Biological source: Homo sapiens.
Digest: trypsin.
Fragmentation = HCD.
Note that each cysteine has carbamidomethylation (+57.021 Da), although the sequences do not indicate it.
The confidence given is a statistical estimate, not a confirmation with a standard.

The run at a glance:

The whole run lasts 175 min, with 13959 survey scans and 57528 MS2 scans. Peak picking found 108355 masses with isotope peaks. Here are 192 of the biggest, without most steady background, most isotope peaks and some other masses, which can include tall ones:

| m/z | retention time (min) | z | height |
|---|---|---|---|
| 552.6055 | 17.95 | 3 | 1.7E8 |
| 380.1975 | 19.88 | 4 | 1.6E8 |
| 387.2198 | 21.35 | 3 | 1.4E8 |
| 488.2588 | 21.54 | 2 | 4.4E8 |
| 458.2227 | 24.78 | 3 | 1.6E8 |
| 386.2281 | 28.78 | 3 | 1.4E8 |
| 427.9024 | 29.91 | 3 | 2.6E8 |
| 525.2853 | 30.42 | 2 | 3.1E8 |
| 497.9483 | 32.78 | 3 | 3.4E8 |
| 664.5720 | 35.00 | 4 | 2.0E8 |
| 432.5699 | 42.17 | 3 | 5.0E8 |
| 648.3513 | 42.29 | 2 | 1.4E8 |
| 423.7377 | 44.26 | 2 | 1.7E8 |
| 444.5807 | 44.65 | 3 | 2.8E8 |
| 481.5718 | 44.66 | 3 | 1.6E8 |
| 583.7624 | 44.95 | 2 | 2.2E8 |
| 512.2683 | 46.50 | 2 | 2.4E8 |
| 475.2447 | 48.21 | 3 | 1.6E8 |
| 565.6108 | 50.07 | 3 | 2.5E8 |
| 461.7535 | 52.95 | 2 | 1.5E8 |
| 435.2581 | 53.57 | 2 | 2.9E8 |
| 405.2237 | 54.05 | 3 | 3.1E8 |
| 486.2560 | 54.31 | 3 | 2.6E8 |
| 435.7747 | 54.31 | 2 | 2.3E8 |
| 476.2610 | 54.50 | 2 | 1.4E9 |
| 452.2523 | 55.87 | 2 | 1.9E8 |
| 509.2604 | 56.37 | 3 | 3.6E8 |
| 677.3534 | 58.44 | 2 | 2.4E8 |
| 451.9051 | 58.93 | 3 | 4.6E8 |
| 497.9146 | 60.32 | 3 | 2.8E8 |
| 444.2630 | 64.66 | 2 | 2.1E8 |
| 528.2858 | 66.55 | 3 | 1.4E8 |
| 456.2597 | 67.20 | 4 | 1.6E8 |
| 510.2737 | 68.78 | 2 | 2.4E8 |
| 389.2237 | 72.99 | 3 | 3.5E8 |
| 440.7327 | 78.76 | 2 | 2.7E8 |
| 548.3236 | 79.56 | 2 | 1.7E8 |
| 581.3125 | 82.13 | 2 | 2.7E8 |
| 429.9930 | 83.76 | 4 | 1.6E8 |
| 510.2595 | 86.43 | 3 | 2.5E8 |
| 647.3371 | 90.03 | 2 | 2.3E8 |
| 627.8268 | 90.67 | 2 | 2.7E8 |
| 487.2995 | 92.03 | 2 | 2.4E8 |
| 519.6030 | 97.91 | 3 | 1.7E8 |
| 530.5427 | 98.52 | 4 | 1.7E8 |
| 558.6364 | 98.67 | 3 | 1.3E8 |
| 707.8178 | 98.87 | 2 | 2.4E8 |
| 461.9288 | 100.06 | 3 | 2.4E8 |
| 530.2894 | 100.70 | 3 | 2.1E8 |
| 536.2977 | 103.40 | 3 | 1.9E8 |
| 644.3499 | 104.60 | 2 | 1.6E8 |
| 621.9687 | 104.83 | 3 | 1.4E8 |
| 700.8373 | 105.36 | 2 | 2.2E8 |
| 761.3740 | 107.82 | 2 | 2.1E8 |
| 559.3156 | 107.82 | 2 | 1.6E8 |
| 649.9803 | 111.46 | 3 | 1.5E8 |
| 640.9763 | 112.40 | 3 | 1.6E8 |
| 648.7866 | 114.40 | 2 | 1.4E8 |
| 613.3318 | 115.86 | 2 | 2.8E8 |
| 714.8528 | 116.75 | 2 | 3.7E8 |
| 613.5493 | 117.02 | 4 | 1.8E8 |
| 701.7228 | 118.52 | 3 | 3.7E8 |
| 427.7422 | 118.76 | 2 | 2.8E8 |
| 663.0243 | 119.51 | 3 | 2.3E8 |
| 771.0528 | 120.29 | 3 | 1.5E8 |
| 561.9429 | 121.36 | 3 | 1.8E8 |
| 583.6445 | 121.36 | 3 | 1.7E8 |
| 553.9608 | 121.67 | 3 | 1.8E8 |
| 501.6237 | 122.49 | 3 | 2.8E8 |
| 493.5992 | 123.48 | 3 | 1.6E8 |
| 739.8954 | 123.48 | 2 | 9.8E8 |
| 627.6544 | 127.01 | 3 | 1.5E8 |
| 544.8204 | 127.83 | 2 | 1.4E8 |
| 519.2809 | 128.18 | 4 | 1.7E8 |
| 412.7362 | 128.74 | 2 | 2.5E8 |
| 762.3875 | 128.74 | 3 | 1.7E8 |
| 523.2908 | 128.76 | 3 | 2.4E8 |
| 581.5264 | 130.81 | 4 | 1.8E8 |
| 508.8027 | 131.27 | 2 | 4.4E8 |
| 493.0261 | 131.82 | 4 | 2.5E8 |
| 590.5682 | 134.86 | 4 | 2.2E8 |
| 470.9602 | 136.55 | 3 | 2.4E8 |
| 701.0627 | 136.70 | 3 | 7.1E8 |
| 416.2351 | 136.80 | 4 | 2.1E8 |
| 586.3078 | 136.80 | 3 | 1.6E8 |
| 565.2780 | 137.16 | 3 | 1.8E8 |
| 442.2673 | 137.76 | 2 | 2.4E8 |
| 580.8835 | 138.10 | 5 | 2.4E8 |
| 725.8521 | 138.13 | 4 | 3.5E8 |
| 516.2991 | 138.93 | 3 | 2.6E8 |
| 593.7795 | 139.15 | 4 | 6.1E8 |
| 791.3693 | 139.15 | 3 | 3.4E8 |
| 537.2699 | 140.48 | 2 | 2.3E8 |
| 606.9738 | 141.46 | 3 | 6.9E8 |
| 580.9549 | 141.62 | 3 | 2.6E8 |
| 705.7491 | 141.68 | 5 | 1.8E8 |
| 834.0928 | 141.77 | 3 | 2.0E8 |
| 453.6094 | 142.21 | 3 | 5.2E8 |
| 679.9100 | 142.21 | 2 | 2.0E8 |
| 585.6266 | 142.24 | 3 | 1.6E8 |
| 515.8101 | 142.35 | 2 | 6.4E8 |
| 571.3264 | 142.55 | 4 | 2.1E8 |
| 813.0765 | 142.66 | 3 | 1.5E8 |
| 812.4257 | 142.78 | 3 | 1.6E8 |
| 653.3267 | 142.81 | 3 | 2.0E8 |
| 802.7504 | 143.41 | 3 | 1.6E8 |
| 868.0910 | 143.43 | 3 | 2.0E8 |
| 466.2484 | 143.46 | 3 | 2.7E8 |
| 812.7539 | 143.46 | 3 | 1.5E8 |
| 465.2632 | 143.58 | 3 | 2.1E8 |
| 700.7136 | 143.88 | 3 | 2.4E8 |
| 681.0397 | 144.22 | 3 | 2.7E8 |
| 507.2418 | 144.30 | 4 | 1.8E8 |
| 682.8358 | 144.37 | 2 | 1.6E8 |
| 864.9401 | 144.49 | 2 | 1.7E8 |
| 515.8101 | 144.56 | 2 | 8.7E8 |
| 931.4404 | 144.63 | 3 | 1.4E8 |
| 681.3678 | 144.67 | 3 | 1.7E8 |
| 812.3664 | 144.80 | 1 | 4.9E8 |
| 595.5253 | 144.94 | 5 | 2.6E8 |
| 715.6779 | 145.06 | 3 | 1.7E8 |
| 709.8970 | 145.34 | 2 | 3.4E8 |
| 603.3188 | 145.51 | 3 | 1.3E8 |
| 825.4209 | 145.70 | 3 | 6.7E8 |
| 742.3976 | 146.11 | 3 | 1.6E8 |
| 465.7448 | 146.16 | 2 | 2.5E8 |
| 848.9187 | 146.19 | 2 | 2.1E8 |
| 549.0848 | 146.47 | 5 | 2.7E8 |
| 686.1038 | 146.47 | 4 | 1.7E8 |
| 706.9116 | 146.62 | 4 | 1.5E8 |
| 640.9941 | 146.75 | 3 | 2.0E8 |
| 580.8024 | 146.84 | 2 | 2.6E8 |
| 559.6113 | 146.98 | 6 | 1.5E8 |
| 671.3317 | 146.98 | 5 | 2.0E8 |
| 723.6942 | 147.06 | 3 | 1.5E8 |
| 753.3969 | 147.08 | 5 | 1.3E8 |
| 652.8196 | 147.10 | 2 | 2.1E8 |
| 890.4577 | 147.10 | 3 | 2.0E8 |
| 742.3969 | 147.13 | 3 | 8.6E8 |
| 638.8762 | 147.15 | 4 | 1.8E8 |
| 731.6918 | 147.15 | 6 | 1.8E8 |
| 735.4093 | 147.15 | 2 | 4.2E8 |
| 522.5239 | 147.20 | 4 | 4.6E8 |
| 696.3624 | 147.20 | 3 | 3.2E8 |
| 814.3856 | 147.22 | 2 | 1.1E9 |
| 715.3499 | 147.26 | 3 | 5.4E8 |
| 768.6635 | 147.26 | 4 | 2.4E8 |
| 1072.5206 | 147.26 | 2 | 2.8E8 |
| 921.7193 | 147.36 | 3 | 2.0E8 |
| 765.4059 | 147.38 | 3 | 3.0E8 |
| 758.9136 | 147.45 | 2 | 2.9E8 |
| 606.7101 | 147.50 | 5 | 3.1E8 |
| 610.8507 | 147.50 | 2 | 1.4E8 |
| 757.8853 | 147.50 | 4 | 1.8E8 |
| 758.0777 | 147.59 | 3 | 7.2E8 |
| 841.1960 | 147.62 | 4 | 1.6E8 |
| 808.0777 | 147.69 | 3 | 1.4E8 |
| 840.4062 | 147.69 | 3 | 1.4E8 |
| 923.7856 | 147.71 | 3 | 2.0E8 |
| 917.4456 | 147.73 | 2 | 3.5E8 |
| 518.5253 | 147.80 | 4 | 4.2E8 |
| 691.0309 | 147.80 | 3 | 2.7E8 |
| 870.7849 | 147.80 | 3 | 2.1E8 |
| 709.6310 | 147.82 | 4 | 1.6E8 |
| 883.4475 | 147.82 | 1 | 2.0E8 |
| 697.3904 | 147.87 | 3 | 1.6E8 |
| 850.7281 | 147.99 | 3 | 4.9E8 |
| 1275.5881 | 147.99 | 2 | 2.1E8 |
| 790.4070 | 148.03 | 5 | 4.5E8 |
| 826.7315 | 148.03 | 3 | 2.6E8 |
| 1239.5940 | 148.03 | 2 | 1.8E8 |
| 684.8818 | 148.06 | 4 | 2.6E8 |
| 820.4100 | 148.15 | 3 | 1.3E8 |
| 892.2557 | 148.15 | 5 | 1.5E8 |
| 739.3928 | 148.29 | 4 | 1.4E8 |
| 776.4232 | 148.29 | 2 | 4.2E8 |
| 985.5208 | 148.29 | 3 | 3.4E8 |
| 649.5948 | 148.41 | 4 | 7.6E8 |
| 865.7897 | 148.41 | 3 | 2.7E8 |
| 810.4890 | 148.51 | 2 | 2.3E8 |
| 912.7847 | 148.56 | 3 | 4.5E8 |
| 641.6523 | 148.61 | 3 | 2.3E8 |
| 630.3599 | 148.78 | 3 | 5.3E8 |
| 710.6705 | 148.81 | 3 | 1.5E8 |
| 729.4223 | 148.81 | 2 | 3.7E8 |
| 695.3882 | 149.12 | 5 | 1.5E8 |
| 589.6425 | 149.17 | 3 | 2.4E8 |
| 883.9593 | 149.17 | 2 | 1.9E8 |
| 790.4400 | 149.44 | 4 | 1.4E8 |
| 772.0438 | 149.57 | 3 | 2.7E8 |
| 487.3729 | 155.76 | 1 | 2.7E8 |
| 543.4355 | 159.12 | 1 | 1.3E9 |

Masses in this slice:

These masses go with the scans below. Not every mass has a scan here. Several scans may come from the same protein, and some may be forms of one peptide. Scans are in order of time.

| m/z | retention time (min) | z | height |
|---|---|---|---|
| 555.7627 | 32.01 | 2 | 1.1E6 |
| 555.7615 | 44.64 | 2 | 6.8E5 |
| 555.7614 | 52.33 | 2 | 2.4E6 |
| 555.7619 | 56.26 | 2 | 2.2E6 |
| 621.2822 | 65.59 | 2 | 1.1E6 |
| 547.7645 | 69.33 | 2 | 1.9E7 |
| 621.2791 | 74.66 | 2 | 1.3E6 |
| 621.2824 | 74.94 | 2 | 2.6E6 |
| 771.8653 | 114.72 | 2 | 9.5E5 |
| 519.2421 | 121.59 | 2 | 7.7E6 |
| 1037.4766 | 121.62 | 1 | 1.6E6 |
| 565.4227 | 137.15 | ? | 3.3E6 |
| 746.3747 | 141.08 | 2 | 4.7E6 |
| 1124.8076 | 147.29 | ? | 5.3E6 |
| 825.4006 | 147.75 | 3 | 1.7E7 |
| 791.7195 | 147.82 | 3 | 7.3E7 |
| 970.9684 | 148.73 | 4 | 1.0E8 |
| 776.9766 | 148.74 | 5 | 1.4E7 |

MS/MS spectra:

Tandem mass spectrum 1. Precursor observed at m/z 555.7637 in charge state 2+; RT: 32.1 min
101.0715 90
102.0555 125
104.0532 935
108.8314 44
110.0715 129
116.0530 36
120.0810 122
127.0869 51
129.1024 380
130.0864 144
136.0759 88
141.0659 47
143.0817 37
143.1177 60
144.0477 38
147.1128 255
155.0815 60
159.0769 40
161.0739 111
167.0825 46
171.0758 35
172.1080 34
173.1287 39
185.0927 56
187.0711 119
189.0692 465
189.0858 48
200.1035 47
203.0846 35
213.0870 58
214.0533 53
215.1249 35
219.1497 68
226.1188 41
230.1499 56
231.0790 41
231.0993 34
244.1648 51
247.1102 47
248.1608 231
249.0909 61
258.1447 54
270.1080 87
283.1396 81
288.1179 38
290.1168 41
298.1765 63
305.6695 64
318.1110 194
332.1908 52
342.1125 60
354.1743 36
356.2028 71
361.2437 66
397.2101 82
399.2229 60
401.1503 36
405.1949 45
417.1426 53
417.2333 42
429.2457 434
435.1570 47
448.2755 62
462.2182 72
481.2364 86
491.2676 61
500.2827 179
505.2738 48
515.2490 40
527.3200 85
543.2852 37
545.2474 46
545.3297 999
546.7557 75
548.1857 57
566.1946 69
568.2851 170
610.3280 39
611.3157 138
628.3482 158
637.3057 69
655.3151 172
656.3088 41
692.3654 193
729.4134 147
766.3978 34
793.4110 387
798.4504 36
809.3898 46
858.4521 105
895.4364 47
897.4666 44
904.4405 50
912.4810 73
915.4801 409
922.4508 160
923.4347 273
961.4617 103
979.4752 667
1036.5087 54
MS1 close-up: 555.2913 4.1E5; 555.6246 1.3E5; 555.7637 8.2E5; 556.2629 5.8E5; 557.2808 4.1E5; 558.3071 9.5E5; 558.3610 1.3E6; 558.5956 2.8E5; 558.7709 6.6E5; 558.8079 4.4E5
Interpretation: MGETM[Oxidation]PSITK (secure, 99%)
Protein: Methylmalonate-semialdehyde/malonate-semialdehyde dehydrogenase [acylating], mitochondrial (ALDH6A1, Q02252)
Matched peaks: 102.0555 Imm-E, 104.0532 Imm-M, 129.1024 y1-H2O, 130.0864 y1-NH3, 147.1128 y1, 159.0769 int GE-CO, 161.0739 a2, 167.0825 int PS-H2O, 185.0927 int PS, 187.0711 int GE, 189.0692 b2, 213.0870 int ET-H2O, 230.1499 y2-H2O, 231.0790 int TM[Oxidation]-H2O, 231.0993 int ET, 248.1608 y2, 249.0909 int TM[Oxidation], 270.1080 int GET-H2O, 288.1179 int GET, 290.1168 a3, 298.1765 int PSI, 318.1110 b3, 361.2437 y3, 397.2101 y7(2+), 399.2229 int PSIT, 401.1503 b4-H2O, 435.1570 int GETM[Oxidation], 448.2755 y4, 481.2364 y9-H2O(2+), 527.3200 y5-H2O, 545.3297 y5, 546.7557 precursor-H2O(2+), 548.1857 b5-H2O, 566.1946 b5, 692.3654 y6, 729.4134 y7-CH4SO, 793.4110 y7, 858.4521 y8-CH4SO, 904.4405 y8-H2O, 915.4801 y9-CH4SO, 922.4508 y8, 961.4617 y9-H2O, 979.4752 y9

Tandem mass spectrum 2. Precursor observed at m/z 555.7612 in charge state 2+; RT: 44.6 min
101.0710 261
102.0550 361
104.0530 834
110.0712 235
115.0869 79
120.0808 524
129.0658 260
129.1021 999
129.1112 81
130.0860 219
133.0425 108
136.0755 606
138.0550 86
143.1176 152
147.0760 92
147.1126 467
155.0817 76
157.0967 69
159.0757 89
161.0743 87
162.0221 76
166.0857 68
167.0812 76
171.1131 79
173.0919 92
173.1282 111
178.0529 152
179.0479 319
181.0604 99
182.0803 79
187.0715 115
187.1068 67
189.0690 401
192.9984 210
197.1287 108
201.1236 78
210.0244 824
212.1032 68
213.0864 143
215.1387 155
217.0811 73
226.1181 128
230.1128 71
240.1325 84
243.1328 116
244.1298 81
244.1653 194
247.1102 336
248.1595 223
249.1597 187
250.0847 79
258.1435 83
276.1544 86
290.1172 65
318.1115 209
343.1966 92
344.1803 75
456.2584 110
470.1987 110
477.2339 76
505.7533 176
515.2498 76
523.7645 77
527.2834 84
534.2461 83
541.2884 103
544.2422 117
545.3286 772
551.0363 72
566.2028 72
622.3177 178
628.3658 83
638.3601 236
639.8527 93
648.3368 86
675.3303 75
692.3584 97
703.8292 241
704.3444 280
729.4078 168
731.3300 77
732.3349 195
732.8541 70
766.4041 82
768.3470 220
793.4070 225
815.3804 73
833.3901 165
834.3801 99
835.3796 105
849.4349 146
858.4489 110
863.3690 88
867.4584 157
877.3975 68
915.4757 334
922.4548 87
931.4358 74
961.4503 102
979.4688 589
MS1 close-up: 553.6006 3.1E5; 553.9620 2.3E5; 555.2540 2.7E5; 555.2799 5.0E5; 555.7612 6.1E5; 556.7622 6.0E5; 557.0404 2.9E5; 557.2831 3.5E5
Same precursor as scan 1, but 13 min later. Shared peaks include scan 1's b5, y1, y2, y5, y6, y7, y8 and y9.
Interpretation: MGETM[Oxidation]PSITK (secure, 99%)
Protein: Methylmalonate-semialdehyde/malonate-semialdehyde dehydrogenase [acylating], mitochondrial (ALDH6A1, Q02252)
Matched peaks: 102.0550 Imm-E, 104.0530 Imm-M, 129.1021 y1-H2O, 130.0860 y1-NH3, 147.1126 y1, 161.0743 a2, 189.0690 b2, 248.1595 y2, 290.1172 a3, 318.1115 b3, 523.7645 precursor-CH4SO(2+), 545.3286 y5, 566.2028 b5, 628.3658 y6-CH4SO, 675.3303 y6-NH3, 692.3584 y6, 793.4070 y7, 863.3690 b8, 915.4757 y9-CH4SO, 922.4548 y8, 961.4503 y9-H2O, 979.4688 y9

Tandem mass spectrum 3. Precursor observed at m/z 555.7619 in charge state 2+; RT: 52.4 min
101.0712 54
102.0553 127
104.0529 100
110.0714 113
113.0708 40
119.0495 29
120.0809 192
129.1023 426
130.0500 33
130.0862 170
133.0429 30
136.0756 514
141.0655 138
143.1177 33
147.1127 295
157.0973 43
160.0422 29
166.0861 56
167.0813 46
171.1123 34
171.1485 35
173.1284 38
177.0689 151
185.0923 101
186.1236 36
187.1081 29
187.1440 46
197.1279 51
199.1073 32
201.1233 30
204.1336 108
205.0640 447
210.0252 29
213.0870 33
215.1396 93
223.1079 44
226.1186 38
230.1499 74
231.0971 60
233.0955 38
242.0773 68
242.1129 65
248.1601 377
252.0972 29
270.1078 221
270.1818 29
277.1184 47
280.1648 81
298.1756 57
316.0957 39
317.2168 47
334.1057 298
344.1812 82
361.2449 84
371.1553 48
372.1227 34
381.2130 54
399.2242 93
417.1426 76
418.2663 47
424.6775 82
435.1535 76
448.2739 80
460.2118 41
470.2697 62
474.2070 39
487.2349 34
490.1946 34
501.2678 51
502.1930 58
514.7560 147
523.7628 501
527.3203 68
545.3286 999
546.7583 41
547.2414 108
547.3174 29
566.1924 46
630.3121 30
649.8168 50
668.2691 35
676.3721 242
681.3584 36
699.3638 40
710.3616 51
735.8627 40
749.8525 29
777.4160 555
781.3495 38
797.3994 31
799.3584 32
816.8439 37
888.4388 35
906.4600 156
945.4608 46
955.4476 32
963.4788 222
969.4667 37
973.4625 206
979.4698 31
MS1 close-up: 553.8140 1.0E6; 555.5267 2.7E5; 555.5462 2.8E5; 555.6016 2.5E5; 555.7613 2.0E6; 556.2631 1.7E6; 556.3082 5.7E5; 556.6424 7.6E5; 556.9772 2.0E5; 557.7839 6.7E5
The same precursor as scan 2, but 8 min later. A modification may sit on another residue here, which would move the fragments between the two sites. The peaks in common include scan 2's b5, y1, y2 and y5.
Interpretation: M[Oxidation]GETMPSITK (secure, 99%)
Protein: Methylmalonate-semialdehyde/malonate-semialdehyde dehydrogenase [acylating], mitochondrial (ALDH6A1, Q02252)
Matched peaks: 102.0553 Imm-E, 104.0529 Imm-M, 129.1023 y1-H2O, 130.0862 y1-NH3, 141.0655 b2-CH4SO, 147.1127 y1, 157.0973 int PS-CO, 167.0813 int PS-H2O, 173.1284 int SI-CO, 177.0689 a2, 185.0923 int PS, 187.1440 int IT-CO, 197.1279 int IT-H2O, 201.1233 int SI, 205.0640 b2, 213.0870 int ET-H2O, 215.1396 int IT, 230.1499 y2-H2O, 231.0971 int ET, 233.0955 int TM, 248.1601 y2, 270.1078 b3-CH4SO, 280.1648 int PSI-H2O, 298.1756 int PSI, 316.0957 b3-H2O, 334.1057 b3, 361.2449 y3, 371.1553 b4-CH4SO, 399.2242 int PSIT, 417.1426 b4-H2O, 435.1535 b4, 448.2739 y4, 502.1930 b5-CH4SO, 523.7628 precursor-CH4SO(2+), 527.3203 y5-H2O, 545.3286 y5, 546.7583 precursor-H2O(2+), 566.1924 b5, 676.3721 y6, 777.4160 y7, 906.4600 y8, 945.4608 y9-H2O, 963.4788 y9

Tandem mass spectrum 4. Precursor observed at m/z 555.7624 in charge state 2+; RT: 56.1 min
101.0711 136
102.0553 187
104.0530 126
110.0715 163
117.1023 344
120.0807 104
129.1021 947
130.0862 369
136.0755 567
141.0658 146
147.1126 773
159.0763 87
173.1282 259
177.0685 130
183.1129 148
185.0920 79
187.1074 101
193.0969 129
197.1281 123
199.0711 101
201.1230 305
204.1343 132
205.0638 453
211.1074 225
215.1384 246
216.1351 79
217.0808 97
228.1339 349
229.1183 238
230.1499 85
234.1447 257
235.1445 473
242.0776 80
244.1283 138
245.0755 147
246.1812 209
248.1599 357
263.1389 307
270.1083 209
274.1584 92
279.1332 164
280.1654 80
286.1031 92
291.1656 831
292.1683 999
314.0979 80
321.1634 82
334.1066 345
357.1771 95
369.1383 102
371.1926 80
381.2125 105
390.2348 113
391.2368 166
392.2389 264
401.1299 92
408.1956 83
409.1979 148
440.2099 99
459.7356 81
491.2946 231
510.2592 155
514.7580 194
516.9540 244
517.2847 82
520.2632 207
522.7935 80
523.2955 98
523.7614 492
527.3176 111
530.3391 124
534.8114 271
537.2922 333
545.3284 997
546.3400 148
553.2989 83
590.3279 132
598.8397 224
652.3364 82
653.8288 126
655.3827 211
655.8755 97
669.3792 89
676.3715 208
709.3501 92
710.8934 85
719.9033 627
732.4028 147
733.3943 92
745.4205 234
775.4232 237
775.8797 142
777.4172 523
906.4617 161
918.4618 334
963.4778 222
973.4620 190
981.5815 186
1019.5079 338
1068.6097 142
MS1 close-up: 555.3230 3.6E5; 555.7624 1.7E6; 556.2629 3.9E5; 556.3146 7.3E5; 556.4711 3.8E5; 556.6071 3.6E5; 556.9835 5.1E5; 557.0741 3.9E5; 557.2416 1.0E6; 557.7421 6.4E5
The same precursor as scan 3, but 4 min later. Shared peaks include scan 3's b3, y1, y2, y5, y6, y7, y8 and y9.
Interpretation: M[Oxidation]GETMPSITK (secure, 99%)
Protein: Methylmalonate-semialdehyde/malonate-semialdehyde dehydrogenase [acylating], mitochondrial (ALDH6A1, Q02252)
Matched peaks: 102.0553 Imm-E, 104.0530 Imm-M, 129.1021 y1-H2O, 130.0862 y1-NH3, 141.0658 b2-CH4SO, 147.1126 y1, 177.0685 a2, 205.0638 b2, 230.1499 y2-H2O, 248.1599 y2, 270.1083 b3-CH4SO, 334.1066 b3, 523.7614 precursor-CH4SO(2+), 527.3176 y5-H2O, 545.3284 y5, 676.3715 y6, 777.4172 y7, 906.4617 y8, 963.4778 y9

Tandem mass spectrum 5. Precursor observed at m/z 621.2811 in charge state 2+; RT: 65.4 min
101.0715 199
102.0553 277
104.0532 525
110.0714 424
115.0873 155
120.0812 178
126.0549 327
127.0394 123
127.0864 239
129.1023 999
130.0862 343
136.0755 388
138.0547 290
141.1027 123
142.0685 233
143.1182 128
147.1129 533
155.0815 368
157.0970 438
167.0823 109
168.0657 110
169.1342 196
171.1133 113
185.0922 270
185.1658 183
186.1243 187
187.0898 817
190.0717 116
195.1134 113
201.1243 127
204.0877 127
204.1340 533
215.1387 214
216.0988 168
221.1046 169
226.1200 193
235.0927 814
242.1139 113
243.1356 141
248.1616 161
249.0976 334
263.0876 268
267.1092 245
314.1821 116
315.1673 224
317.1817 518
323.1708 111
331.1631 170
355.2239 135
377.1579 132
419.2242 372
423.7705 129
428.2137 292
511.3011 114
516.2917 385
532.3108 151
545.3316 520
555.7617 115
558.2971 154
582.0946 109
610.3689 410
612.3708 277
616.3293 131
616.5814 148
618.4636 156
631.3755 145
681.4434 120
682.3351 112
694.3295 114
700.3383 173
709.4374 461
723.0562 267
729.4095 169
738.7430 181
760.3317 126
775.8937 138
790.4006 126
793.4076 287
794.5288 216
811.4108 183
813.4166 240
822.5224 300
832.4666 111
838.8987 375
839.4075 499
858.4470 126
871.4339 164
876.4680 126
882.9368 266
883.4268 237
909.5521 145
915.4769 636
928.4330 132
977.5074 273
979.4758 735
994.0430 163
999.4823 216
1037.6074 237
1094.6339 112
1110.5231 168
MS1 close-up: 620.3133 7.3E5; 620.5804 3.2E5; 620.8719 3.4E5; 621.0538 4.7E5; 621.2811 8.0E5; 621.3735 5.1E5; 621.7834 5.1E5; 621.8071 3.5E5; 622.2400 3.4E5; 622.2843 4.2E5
Against scan 1, this peptide measures about 131.03 Da heavier. Recurring here: scan 1's y1, y2, y5, y7 and y9.
Interpretation: MMGETM[Oxidation]PSITK (secure, 99%)
Protein: Methylmalonate-semialdehyde/malonate-semialdehyde dehydrogenase [acylating], mitochondrial (ALDH6A1, Q02252)
Matched peaks: 102.0553 Imm-E, 104.0532 Imm-M, 129.1023 y1-H2O, 130.0862 y1-NH3, 147.1129 y1, 235.0927 a2, 248.1616 y2, 263.0876 b2, 545.3316 y5, 555.7617 y10(2+), 729.4095 y7-CH4SO, 793.4076 y7, 915.4769 y9-CH4SO, 979.4758 y9, 1110.5231 y10

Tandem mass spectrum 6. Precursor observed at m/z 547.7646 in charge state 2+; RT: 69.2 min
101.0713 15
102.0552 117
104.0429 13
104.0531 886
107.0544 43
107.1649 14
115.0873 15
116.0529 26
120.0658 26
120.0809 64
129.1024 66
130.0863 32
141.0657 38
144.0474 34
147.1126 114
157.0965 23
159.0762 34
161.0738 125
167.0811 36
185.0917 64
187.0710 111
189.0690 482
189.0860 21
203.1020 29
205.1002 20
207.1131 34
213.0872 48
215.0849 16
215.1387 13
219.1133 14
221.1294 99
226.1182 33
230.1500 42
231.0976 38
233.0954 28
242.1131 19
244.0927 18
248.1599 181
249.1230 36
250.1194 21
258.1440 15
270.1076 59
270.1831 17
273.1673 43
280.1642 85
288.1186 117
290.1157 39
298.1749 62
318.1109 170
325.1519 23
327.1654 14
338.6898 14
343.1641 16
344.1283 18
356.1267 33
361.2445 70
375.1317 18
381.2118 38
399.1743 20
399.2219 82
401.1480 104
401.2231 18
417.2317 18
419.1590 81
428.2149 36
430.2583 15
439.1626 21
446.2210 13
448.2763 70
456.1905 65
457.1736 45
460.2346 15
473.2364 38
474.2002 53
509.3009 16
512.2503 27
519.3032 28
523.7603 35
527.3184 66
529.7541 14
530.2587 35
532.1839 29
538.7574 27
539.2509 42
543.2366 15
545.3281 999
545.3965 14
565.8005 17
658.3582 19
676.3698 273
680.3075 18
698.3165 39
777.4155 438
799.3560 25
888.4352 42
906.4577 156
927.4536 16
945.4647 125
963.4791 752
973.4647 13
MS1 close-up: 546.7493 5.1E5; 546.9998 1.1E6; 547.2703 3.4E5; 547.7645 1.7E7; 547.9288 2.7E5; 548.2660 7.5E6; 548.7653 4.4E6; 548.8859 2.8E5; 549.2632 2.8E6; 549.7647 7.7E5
Compared with scan 2, this peptide measures about 15.99 Da lighter. Recurring here: that scan's b2, b3, y1, y2 and y5. Shifted by that mass: scan 2's y6 to 676.3698, y7 to 777.4155, y8 to 906.4577, y9 to 963.4791.
Interpretation: MGETMPSITK (secure, 99%)
Protein: Methylmalonate-semialdehyde/malonate-semialdehyde dehydrogenase [acylating], mitochondrial (ALDH6A1, Q02252)
Matched peaks: 102.0552 Imm-E, 104.0531 Imm-M, 129.1024 y1-H2O, 130.0863 y1-NH3, 147.1126 y1, 157.0965 int PS-CO, 159.0762 int GE-CO, 161.0738 a2, 167.0811 int PS-H2O, 185.0917 int PS, 187.0710 int GE, 189.0690 b2, 203.1020 int ET-CO, 205.1002 int TM-CO, 213.0872 int ET-H2O, 215.0849 int TM-H2O, 215.1387 int IT, 230.1500 y2-H2O, 231.0976 int ET, 233.0954 int TM, 248.1599 y2, 270.1076 int GET-H2O, 273.1673 y5(2+), 280.1642 int PSI-H2O, 288.1186 int GET, 290.1157 a3, 298.1749 int PSI, 318.1109 b3, 338.6898 y6(2+), 361.2445 y3, 399.2219 int PSIT, 401.1480 b4-H2O, 419.1590 b4, 448.2763 y4, 473.2364 y9-H2O(2+), 527.3184 y5-H2O, 532.1839 b5-H2O, 538.7574 precursor-H2O(2+), 539.2509 precursor-NH3(2+), 545.3281 y5, 658.3582 y6-H2O, 676.3698 y6, 777.4155 y7, 906.4577 y8, 945.4647 y9-H2O, 963.4791 y9

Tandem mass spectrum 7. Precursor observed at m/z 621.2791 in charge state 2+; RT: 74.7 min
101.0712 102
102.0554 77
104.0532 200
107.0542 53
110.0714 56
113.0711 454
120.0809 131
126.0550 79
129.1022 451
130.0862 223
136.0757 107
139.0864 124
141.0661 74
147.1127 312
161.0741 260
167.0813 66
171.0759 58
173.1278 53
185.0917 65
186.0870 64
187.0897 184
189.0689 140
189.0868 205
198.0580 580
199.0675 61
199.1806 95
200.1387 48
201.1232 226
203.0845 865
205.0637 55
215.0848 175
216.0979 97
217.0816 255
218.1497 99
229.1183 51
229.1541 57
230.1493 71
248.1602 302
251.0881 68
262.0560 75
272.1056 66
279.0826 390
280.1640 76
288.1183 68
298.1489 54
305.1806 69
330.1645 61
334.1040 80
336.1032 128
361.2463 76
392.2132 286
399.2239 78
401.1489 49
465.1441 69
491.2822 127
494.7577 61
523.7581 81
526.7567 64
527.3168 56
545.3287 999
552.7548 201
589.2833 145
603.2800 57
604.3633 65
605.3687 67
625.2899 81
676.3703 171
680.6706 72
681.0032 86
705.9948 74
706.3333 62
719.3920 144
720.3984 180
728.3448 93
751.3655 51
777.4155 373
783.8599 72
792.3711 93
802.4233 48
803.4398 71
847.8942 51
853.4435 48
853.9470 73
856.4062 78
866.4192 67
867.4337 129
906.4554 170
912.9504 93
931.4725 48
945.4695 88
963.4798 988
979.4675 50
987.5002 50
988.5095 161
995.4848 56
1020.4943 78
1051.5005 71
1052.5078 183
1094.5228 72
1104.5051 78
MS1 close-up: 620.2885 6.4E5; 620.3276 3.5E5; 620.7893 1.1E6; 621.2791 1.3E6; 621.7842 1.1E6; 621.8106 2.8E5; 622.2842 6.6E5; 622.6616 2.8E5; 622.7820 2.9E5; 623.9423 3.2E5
The same precursor as scan 5, but 9 min later. A modification may sit on another residue here, which would move the fragments between the two sites. Recurring here: scan 5's y1, y2 and y5.
Interpretation: M[Oxidation]MGETMPSITK (favoured, 70%) or MM[Oxidation]GETMPSITK (outside chance, 25%)
Protein: Methylmalonate-semialdehyde/malonate-semialdehyde dehydrogenase [acylating], mitochondrial (ALDH6A1, Q02252)
Matched peaks for the leading candidate: 102.0554 Imm-E, 104.0532 Imm-M, 129.1022 y1-H2O, 130.0862 y1-NH3, 147.1127 y1, 215.0848 b2-CH4SO, 230.1493 y2-H2O, 248.1602 y2, 251.0881 a2, 272.1056 b3-CH4SO, 279.0826 b2, 288.1183 int GET, 336.1032 b3, 361.2463 y3, 399.2239 int PSIT, 401.1489 b4-CH4SO, 465.1441 b4, 527.3168 y5-H2O, 545.3287 y5, 589.2833 precursor-CH4SO(2+), 676.3703 y6, 777.4155 y7, 906.4554 y8, 945.4695 y9-H2O, 963.4798 y9, 1094.5228 y10

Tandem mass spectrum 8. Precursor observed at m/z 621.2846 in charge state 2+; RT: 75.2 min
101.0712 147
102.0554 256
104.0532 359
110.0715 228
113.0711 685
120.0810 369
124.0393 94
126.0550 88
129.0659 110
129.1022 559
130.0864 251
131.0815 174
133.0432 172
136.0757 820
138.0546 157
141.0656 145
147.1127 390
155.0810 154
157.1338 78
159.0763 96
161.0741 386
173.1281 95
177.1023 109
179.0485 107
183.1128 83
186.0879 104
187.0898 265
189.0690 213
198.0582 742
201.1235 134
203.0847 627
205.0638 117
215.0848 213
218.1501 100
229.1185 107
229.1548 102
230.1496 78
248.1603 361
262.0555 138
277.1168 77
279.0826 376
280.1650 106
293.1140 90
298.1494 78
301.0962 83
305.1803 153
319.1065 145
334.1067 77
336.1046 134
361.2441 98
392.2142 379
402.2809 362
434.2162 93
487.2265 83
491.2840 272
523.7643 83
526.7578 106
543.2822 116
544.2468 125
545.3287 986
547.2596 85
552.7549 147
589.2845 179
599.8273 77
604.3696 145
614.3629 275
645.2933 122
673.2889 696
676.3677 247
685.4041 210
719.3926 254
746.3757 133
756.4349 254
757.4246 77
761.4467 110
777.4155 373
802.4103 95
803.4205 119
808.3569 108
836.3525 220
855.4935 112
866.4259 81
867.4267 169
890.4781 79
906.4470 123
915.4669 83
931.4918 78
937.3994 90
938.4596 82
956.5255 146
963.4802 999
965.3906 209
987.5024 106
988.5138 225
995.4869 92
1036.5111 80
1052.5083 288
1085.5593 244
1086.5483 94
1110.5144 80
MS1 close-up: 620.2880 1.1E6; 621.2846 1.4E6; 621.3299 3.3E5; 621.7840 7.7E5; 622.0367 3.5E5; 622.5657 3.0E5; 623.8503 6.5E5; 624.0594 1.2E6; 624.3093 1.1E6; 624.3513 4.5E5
The same precursor as scan 5, but 10 min later. A modification may sit on another residue here, which would move the fragments between the two sites. Recurring here: scan 5's y1, y2, y5 and y10.
Interpretation: MM[Oxidation]GETMPSITK (probable, 95%)
Protein: Methylmalonate-semialdehyde/malonate-semialdehyde dehydrogenase [acylating], mitochondrial (ALDH6A1, Q02252)
Matched peaks: 102.0554 Imm-E, 104.0532 Imm-M, 129.1022 y1-H2O, 130.0864 y1-NH3, 147.1127 y1, 215.0848 b2-CH4SO, 230.1496 y2-H2O, 248.1603 y2, 279.0826 b2, 334.1067 int M[Oxidation]GE, 336.1046 b3, 361.2441 y3, 545.3287 y5, 589.2845 precursor-CH4SO(2+), 676.3677 y6, 777.4155 y7, 963.4802 y9, 1110.5144 y10

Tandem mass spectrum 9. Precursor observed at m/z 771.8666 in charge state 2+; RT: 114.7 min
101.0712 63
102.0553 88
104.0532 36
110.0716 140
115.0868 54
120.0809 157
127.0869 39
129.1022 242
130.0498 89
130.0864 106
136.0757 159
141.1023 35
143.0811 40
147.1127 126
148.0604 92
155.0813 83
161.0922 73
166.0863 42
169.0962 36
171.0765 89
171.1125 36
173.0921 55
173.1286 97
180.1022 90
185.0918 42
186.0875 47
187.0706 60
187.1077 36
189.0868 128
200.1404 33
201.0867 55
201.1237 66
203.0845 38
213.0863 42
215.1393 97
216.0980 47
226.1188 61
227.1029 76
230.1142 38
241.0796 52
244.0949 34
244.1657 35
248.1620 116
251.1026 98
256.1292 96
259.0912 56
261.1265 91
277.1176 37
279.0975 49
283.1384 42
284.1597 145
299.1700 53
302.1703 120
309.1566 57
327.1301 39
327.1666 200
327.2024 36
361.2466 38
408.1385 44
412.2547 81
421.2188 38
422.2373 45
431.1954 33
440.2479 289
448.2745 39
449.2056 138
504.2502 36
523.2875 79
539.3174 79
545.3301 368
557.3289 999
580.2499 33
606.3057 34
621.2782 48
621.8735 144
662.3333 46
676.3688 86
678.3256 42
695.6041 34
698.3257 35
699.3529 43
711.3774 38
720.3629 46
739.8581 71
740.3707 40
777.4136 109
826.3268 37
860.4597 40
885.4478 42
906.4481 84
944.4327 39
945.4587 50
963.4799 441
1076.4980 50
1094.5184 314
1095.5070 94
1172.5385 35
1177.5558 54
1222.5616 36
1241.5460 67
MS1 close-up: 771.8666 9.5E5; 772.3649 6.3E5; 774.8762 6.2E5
Against scan 8, the neutral mass is about 301.16 Da heavier. Shared peaks include that scan's y1, y2, y3, y5, y6, y7 and y9. Shifted by that mass: scan 8's b2 to 580.2499 (b5 here).
Interpretation: TSLM[Oxidation]MGETMPSITK (secure, 99%)
Protein: Methylmalonate-semialdehyde/malonate-semialdehyde dehydrogenase [acylating], mitochondrial (ALDH6A1, Q02252)
Matched peaks: 102.0553 Imm-E, 104.0532 Imm-M, 129.1022 y1-H2O, 130.0864 y1-NH3, 147.1127 y1, 161.0922 a2, 171.0765 b2-H2O, 189.0868 b2, 248.1620 y2, 284.1597 b3-H2O, 302.1703 b3, 361.2466 y3, 431.1954 b4-H2O, 448.2745 y4, 449.2056 b4, 545.3301 y5, 580.2499 b5, 621.2782 y11(2+), 676.3688 y6, 777.4136 y7, 906.4481 y8, 945.4587 y9-H2O, 963.4799 y9, 1076.4980 y10-H2O, 1094.5184 y10, 1177.5558 y11-CH4SO, 1241.5460 y11

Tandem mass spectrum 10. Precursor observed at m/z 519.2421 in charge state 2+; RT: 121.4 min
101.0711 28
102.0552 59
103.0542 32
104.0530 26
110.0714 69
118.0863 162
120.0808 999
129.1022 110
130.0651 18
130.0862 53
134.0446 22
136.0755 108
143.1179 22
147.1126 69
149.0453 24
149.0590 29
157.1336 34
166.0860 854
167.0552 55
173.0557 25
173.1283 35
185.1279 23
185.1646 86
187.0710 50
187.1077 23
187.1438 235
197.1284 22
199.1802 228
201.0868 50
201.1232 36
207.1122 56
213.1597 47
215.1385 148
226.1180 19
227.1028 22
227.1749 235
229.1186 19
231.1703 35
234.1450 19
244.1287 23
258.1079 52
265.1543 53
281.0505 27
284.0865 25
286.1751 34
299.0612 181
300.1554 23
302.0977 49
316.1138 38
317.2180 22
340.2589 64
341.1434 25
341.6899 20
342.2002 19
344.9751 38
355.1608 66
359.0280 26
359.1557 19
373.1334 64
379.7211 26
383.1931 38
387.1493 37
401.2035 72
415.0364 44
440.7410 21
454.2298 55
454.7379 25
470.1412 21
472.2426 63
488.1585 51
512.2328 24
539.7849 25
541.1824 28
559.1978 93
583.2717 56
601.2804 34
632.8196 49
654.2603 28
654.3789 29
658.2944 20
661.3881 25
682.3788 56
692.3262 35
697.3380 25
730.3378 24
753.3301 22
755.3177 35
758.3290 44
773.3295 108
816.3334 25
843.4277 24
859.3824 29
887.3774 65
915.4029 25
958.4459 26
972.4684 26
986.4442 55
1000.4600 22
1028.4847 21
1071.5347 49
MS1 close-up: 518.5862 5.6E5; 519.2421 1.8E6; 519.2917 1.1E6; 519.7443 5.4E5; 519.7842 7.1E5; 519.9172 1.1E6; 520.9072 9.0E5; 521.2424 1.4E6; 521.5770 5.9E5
Interpretation: TLADAEGDVF (secure, 99%)
Protein: Methylmalonate-semialdehyde/malonate-semialdehyde dehydrogenase [acylating], mitochondrial (ALDH6A1, Q02252)
Matched peaks: 102.0552 Imm-E, 120.0808 Imm-F, 157.1336 int LA-CO, 166.0860 y1, 173.0557 int GD, 185.1279 int LA, 187.0710 int AD, 187.1438 a2, 197.1284 b2-H2O, 201.0868 int AE, 215.1385 b2, 258.1079 int ADA, 265.1543 y2, 284.0865 int EGD-H2O, 286.1751 b3, 300.1554 int LAD, 302.0977 int EGD, 316.1138 int DAE, 373.1334 int DAEG, 383.1931 b4-H2O, 387.1493 int ADAE, 401.2035 b4, 454.2298 b5-H2O, 472.2426 b5, 583.2717 b6-H2O, 601.2804 b6, 755.3177 b8-H2O, 773.3295 b8

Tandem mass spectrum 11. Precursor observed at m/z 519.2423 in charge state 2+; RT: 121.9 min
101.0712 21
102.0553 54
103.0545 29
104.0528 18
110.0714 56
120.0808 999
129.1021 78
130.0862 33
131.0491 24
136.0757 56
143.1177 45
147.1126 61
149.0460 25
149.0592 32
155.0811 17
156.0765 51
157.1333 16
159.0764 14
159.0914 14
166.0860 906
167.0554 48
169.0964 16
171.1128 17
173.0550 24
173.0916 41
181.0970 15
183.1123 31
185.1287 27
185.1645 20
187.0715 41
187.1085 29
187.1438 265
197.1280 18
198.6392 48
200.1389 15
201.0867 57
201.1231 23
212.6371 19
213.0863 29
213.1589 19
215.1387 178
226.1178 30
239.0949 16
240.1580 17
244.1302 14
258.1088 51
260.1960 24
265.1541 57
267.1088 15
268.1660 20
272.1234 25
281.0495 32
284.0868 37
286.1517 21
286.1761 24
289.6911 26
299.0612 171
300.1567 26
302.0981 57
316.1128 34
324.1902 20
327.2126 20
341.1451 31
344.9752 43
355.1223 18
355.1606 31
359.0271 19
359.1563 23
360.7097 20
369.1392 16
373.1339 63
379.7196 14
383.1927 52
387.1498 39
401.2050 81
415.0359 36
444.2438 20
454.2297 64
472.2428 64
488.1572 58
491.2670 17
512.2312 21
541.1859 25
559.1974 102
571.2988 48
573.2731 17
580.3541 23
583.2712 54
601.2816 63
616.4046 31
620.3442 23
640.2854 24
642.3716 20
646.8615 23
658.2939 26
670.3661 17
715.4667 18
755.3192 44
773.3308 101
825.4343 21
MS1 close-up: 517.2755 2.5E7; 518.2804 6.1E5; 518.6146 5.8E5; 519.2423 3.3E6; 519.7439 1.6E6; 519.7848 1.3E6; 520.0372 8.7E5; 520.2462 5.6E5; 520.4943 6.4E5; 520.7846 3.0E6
Same precursor as scan 10. Shared peaks include that scan's b2, b3, b4, b5, b6, b8, y1 and y2.
Interpretation: TLADAEGDVF (secure, 99%)
Protein: Methylmalonate-semialdehyde/malonate-semialdehyde dehydrogenase [acylating], mitochondrial (ALDH6A1, Q02252)
Matched peaks: 102.0553 Imm-E, 120.0808 Imm-F, 157.1333 int LA-CO, 159.0764 int AD-CO, 166.0860 y1, 173.0550 int GD, 173.0916 int AE-CO, 185.1287 int LA, 187.0715 int AD, 187.1438 a2, 197.1280 b2-H2O, 201.0867 int AE, 215.1387 b2, 258.1088 int ADA, 265.1541 y2, 268.1660 b3-H2O, 272.1234 int GDV, 284.0868 int EGD-H2O, 286.1761 b3, 300.1567 int LAD, 302.0981 int EGD, 316.1128 int DAE, 373.1339 int DAEG, 383.1927 b4-H2O, 387.1498 int ADAE, 401.2050 b4, 444.2438 a5, 454.2297 b5-H2O, 472.2428 b5, 583.2712 b6-H2O, 601.2816 b6, 755.3192 b8-H2O, 773.3308 b8

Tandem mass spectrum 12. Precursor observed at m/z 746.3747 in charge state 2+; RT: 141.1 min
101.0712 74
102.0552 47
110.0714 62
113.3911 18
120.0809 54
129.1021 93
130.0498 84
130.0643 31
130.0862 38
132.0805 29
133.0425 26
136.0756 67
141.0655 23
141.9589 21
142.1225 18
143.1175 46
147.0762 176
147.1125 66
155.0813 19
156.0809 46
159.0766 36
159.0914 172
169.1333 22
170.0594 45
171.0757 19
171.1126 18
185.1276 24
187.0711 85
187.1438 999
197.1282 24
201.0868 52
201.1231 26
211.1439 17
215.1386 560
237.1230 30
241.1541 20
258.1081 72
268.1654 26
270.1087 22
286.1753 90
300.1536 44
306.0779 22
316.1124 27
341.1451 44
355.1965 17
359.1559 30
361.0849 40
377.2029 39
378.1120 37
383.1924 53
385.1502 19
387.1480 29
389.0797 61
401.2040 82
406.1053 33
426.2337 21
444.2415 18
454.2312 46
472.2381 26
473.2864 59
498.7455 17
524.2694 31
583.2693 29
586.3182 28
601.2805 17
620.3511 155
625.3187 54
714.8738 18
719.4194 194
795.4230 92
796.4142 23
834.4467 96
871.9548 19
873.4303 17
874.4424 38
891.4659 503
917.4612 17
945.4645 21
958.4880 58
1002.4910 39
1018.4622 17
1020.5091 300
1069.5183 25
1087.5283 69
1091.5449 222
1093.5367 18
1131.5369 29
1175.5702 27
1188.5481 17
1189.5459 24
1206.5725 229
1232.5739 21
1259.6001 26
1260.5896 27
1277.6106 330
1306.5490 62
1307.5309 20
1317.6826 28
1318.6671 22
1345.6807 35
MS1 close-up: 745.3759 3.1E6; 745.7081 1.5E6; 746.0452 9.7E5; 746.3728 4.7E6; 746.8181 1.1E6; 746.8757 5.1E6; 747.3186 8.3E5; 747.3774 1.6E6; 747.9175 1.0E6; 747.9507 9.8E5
Against scan 11, the neutral mass is about 454.26 Da heavier. Recurring here: that scan's b2, b3, b4, b5 and b6. Shifted by that mass: scan 11's y1 to 620.3511 (y5 here), y2 to 719.4194 (y6 here).
Interpretation: TLADAEGDVFRGLQ (secure, 99%)
Protein: Methylmalonate-semialdehyde/malonate-semialdehyde dehydrogenase [acylating], mitochondrial (ALDH6A1, Q02252)
Matched peaks: 101.0712 Imm-Q, 102.0552 Imm-E, 120.0809 Imm-F, 130.0498 y1-NH3, 143.1175 int GL-CO, 147.0762 y1, 159.0766 int AD-CO, 171.1126 int GL, 185.1276 int LA, 187.0711 int AD, 187.1438 a2, 197.1282 b2-H2O, 201.0868 int AE, 215.1386 b2, 258.1081 int ADA, 268.1654 b3-H2O, 286.1753 b3, 300.1536 y3-NH3, 316.1124 int DAE, 383.1924 b4-H2O, 387.1480 int ADAE, 401.2040 b4, 444.2415 a5, 454.2312 b5-H2O, 472.2381 b5, 473.2864 y4, 583.2693 b6-H2O, 601.2805 b6, 620.3511 y5, 719.4194 y6, 834.4467 y7, 874.4424 y8-NH3, 891.4659 y8, 1002.4910 y9-H2O, 1020.5091 y9, 1091.5449 y10, 1175.5702 b11, 1189.5459 y11-NH3, 1206.5725 y11, 1259.6001 y12-H2O, 1260.5896 y12-NH3, 1277.6106 y12, 1317.6826 a13, 1345.6807 b13

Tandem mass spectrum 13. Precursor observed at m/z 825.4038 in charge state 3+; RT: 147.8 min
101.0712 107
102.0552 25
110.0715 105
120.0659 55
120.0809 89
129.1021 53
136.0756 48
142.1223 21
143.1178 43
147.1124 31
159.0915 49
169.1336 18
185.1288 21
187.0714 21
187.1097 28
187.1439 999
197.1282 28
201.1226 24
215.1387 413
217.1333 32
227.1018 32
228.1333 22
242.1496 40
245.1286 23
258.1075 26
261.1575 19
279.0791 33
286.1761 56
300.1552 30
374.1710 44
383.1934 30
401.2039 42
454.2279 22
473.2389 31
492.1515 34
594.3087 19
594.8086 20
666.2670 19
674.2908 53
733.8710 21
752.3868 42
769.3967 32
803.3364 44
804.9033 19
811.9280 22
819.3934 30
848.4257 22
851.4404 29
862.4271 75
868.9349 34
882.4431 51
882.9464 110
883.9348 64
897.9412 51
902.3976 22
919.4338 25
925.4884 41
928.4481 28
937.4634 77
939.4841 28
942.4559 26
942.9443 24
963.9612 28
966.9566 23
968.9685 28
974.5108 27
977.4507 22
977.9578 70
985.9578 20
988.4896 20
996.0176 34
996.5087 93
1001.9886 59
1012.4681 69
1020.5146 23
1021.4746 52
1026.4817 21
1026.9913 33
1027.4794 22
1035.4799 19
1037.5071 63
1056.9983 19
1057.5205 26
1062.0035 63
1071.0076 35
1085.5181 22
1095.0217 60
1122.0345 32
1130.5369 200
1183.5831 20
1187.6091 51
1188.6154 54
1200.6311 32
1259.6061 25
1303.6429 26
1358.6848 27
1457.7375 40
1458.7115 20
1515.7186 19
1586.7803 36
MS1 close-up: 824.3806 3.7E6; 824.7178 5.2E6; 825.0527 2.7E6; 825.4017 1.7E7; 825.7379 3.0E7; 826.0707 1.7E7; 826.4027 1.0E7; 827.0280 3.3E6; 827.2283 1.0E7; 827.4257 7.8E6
Relative to scan 12, this peptide measures about 982.45 Da heavier. Shared peaks include scan 12's b2, b3 and b4.
Interpretation: TLADAEGDVFRGLQVVEHACSVT (probable, 90%)
Protein: Methylmalonate-semialdehyde/malonate-semialdehyde dehydrogenase [acylating], mitochondrial (ALDH6A1, Q02252)
Matched peaks: 101.0712 Imm-Q, 102.0552 y1-H2O, 110.0715 Imm-H, 120.0659 y1, 120.0809 Imm-F, 185.1288 int LA, 187.0714 int AD, 187.1097 int SV, 187.1439 a2, 197.1282 b2-H2O, 201.1226 y2-H2O, 215.1387 b2, 228.1333 int QV, 242.1496 int LQ, 258.1075 int ADA, 286.1761 b3, 300.1552 int LAD, 383.1934 b4-H2O, 401.2039 b4, 454.2279 b5-H2O, 674.2908 y6, 803.3364 y7, 819.3934 precursor-H2O(3+), 851.4404 y15(2+), 902.3976 y8, 928.4481 y17-H2O(2+), 937.4634 y17(2+), 1001.9886 y18(2+), 1037.5071 y19(2+), 1095.0217 y20(2+), 1122.0345 y21-NH3(2+), 1130.5369 y21(2+)

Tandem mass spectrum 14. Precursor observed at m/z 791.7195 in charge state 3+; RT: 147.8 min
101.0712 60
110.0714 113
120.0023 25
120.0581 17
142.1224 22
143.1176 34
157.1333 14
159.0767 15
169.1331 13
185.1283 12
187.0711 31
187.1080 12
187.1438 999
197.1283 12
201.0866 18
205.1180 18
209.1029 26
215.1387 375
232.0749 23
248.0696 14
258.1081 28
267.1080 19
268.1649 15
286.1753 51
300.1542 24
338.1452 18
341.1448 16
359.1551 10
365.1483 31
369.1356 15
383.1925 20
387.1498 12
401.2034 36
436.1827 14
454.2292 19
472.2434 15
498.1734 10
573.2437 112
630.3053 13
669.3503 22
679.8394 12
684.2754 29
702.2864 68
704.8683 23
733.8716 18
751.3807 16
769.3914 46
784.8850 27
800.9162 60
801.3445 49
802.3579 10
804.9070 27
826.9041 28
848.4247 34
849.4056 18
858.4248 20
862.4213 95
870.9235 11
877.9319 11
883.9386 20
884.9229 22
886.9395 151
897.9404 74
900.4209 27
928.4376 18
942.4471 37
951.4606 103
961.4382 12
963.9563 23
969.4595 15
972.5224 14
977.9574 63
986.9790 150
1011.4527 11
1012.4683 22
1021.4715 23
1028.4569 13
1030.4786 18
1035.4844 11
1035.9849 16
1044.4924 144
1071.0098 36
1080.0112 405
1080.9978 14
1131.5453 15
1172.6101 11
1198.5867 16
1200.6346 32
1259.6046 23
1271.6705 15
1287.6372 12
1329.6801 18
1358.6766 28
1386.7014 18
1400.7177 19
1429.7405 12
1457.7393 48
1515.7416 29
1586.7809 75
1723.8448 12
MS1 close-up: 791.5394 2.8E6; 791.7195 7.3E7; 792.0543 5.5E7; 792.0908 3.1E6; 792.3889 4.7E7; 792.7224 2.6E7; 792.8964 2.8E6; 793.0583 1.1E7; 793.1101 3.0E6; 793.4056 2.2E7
Compared with scan 13, this peptide measures about 101.05 Da lighter. The peaks in common include that scan's b2, b3 and b4. Shifted by that mass, divided by the ion's charge: that scan's y6 to 573.2437 (y5 here), y7 to 702.2864 (y6 here), y15(2+) to 800.9162 (y14(2+) here), y17(2+) to 886.9395 (y16(2+) here), y18(2+) to 951.4606 (y17(2+) here).
Interpretation: TLADAEGDVFRGLQVVEHACSV (secure, 99%)
Protein: Methylmalonate-semialdehyde/malonate-semialdehyde dehydrogenase [acylating], mitochondrial (ALDH6A1, Q02252)
Matched peaks: 101.0712 Imm-Q, 110.0714 Imm-H, 157.1333 int LA-CO, 159.0767 int AD-CO, 185.1283 int LA, 187.0711 int AD, 187.1080 y2-H2O, 187.1438 a2, 197.1283 b2-H2O, 201.0866 int AE, 205.1180 y2, 209.1029 int HA, 215.1387 b2, 232.0749 int AC, 248.0696 int CS, 258.1081 int ADA, 267.1080 int EH, 268.1649 b3-H2O, 286.1753 b3, 300.1542 int LAD, 338.1452 int EHA, 365.1483 y3, 369.1356 int HAC, 383.1925 b4-H2O, 387.1498 int ADAE, 401.2034 b4, 436.1827 y4, 454.2292 b5-H2O, 472.2434 b5, 498.1734 int EHAC, 573.2437 y5, 684.2754 y6-H2O, 702.2864 y6, 751.3807 y13(2+), 800.9162 y14(2+), 858.4248 y15(2+), 877.9319 y16-H2O(2+), 886.9395 y16(2+), 900.4209 y8, 942.4471 y17-H2O(2+), 951.4606 y17(2+), 986.9790 y18(2+), 1011.4527 y9-NH3, 1035.4844 y19-H2O(2+), 1035.9849 y19-NH3(2+), 1044.4924 y19(2+), 1071.0098 y20-H2O(2+), 1080.0112 y20(2+), 1198.5867 y11

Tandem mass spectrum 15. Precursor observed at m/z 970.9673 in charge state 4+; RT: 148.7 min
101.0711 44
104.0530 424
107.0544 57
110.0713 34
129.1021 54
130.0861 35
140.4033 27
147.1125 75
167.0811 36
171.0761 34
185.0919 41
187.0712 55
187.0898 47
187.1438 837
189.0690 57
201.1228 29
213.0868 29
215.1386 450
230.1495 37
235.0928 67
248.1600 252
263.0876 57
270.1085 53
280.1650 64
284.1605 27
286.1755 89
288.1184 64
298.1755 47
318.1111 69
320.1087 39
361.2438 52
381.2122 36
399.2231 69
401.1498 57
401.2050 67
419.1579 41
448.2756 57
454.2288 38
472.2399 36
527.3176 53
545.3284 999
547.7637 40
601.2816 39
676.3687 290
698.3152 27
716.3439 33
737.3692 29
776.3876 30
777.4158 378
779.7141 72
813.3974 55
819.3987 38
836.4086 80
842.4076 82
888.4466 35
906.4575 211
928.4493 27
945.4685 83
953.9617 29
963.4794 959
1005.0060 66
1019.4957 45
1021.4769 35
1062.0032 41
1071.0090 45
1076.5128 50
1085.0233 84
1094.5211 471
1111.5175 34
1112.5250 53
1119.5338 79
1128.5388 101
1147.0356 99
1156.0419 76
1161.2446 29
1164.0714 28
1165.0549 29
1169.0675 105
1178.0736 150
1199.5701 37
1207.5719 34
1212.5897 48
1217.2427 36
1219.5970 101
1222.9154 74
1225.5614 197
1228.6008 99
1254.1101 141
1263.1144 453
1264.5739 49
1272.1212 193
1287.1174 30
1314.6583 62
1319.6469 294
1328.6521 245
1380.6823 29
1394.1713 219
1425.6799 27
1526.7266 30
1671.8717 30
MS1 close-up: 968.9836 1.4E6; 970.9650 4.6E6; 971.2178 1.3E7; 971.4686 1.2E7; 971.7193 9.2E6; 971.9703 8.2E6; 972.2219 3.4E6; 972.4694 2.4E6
Against scan 13, the neutral mass is about 1406.65 Da heavier. Recurring here: that scan's b2, b3 and b4. Moved by the same mass: scan 13's y1 to 1526.7266 (y14 here).
Interpretation: TLADAEGDVFRGLQVVEHACSVTSLMMGETMPSITK (secure, 99%)
Protein: Methylmalonate-semialdehyde/malonate-semialdehyde dehydrogenase [acylating], mitochondrial (ALDH6A1, Q02252)
Matched peaks: 101.0711 Imm-Q, 104.0530 Imm-M, 110.0713 Imm-H, 129.1021 y1-H2O, 130.0861 y1-NH3, 147.1125 y1, 167.0811 int PS-H2O, 185.0919 int PS, 187.0712 int AD, 187.1438 a2, 189.0690 int MG, 201.1228 int VT, 215.1386 b2, 230.1495 y2-H2O, 235.0928 int MM-CO, 248.1600 y2, 263.0876 int MM, 270.1085 int GET-H2O, 280.1650 int PSI-H2O, 286.1755 b3, 288.1184 int GET, 298.1755 int PSI, 318.1111 int MGE, 320.1087 int MMG, 361.2438 y3, 399.2231 int PSIT, 401.2050 b4, 419.1579 int MGET, 448.2756 y4, 454.2288 b5-H2O, 472.2399 b5, 527.3176 y5-H2O, 545.3284 y5, 547.7637 y10(2+), 601.2816 b6, 676.3687 y6, 737.3692 b14(2+), 777.4158 y7, 813.3974 y15(2+), 819.3987 b23(3+), 888.4466 y8-H2O, 906.4575 y8, 945.4685 y9-H2O, 963.4794 y9, 1005.0060 b19(2+), 1076.5128 y10-H2O, 1085.0233 b20(2+), 1094.5211 y10, 1119.5338 b21-H2O(2+), 1128.5388 b21(2+), 1169.0675 b22-H2O(2+), 1178.0736 b22(2+), 1219.5970 b23-H2O(2+), 1222.9154 y34(3+), 1225.5614 y11, 1228.6008 b23(2+), 1263.1144 b24-H2O(2+), 1272.1212 b24(2+), 1319.6469 b25-H2O(2+), 1328.6521 b25(2+), 1394.1713 b26(2+), 1425.6799 y13, 1526.7266 y14, 1671.8717 b16

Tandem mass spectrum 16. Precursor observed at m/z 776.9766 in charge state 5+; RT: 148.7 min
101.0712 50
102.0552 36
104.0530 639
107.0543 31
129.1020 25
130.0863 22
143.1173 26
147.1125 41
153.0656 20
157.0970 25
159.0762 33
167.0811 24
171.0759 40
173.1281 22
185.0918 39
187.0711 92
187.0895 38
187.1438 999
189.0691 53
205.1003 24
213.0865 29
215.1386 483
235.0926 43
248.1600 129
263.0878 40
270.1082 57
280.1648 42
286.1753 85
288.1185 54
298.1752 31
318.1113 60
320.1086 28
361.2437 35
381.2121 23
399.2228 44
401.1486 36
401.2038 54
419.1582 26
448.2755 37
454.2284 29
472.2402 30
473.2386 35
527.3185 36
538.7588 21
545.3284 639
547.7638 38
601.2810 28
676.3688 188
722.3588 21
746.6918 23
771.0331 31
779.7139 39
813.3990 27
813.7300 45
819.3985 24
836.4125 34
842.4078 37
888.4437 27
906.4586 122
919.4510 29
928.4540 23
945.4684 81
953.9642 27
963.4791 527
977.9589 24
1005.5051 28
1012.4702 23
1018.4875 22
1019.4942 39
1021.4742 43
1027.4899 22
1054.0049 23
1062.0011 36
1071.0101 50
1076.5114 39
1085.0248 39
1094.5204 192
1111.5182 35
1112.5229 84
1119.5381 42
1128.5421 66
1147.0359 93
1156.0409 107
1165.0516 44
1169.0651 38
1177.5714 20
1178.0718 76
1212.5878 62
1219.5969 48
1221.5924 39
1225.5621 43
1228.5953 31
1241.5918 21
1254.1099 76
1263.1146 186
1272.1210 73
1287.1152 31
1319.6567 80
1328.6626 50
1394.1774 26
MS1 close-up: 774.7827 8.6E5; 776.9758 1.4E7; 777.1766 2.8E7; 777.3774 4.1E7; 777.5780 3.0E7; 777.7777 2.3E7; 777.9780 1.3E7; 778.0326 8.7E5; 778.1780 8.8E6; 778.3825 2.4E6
The same neutral mass as scan 15, at another charge and at about the same time. The peaks in common include scan 15's y5, y6, y8, y9, y10, y10(2+), y11 and y15(2+).
Interpretation: TLADAEGDVFRGLQVVEHACSVTSLMMGETMPSITK (secure, 99%)
Protein: Methylmalonate-semialdehyde/malonate-semialdehyde dehydrogenase [acylating], mitochondrial (ALDH6A1, Q02252)
Matched peaks: 101.0712 Imm-Q, 102.0552 Imm-E, 104.0530 Imm-M, 129.1020 y1-H2O, 130.0863 y1-NH3, 147.1125 y1, 157.0970 int PS-CO, 159.0762 int AD-CO, 167.0811 int PS-H2O, 185.0918 int PS, 187.0711 int AD, 187.1438 a2, 189.0691 int MG, 215.1386 b2, 235.0926 int MM-CO, 248.1600 y2, 263.0878 int MM, 270.1082 int GET-H2O, 280.1648 int PSI-H2O, 286.1753 b3, 288.1185 int GET, 298.1752 int PSI, 318.1113 int MGE, 320.1086 int MMG, 361.2437 y3, 399.2228 int PSIT, 401.2038 b4, 419.1582 int MGET, 448.2755 y4, 454.2284 b5-H2O, 472.2402 b5, 473.2386 y9-H2O(2+), 527.3185 y5-H2O, 538.7588 y10-H2O(2+), 545.3284 y5, 547.7638 y10(2+), 601.2810 b6, 676.3688 y6, 813.3990 y15(2+), 819.3985 b23(3+), 888.4437 y8-H2O, 906.4586 y8, 945.4684 y9-H2O, 963.4791 y9, 1076.5114 y10-H2O, 1085.0248 b20(2+), 1094.5204 y10, 1119.5381 b21-H2O(2+), 1128.5421 b21(2+), 1169.0651 b22-H2O(2+), 1178.0718 b22(2+), 1219.5969 b23-H2O(2+), 1225.5621 y11, 1228.5953 b23(2+), 1263.1146 b24-H2O(2+), 1272.1210 b24(2+), 1319.6567 b25-H2O(2+), 1328.6626 b25(2+), 1394.1774 b26(2+)

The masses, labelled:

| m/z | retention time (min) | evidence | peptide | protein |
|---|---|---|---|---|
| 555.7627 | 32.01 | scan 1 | MGETM[Oxidation]PSITK | ALDH6A1 |
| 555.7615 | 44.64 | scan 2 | MGETM[Oxidation]PSITK | ALDH6A1 |
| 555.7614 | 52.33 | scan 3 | M[Oxidation]GETMPSITK | ALDH6A1 |
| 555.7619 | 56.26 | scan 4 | M[Oxidation]GETMPSITK | ALDH6A1 |
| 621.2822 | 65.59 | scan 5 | MMGETM[Oxidation]PSITK | ALDH6A1 |
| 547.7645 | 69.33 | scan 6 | MGETMPSITK | ALDH6A1 |
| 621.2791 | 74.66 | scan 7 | M[Oxidation]MGETMPSITK (site uncertain) | ALDH6A1 |
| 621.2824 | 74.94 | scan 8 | MM[Oxidation]GETMPSITK | ALDH6A1 |
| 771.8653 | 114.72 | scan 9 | TSLM[Oxidation]MGETMPSITK | ALDH6A1 |
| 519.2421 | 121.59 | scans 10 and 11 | TLADAEGDVF | ALDH6A1 |
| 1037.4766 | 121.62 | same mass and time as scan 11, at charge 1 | TLADAEGDVF | ALDH6A1 |
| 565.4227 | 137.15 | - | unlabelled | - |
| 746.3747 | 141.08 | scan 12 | TLADAEGDVFRGLQ | ALDH6A1 |
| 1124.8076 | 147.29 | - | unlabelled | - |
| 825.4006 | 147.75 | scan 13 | TLADAEGDVFRGLQVVEHACSVT | ALDH6A1 |
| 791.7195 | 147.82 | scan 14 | TLADAEGDVFRGLQVVEHACSV | ALDH6A1 |
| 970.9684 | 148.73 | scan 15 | TLADAEGDVFRGLQVVEHACSVTSLMMGETMPSITK | ALDH6A1 |
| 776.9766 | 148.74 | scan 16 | TLADAEGDVFRGLQVVEHACSVTSLMMGETMPSITK | ALDH6A1 |

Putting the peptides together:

- Scans 1, 2, 3, 4, 5, 6, 7, 8, 9, 10, 11, 12, 13, 14, 15 and 16: 8 peptides of Methylmalonate-semialdehyde/malonate-semialdehyde dehydrogenase [acylating], mitochondrial (ALDH6A1, Q02252). These scans cover residues 130-165 of its 535 residues.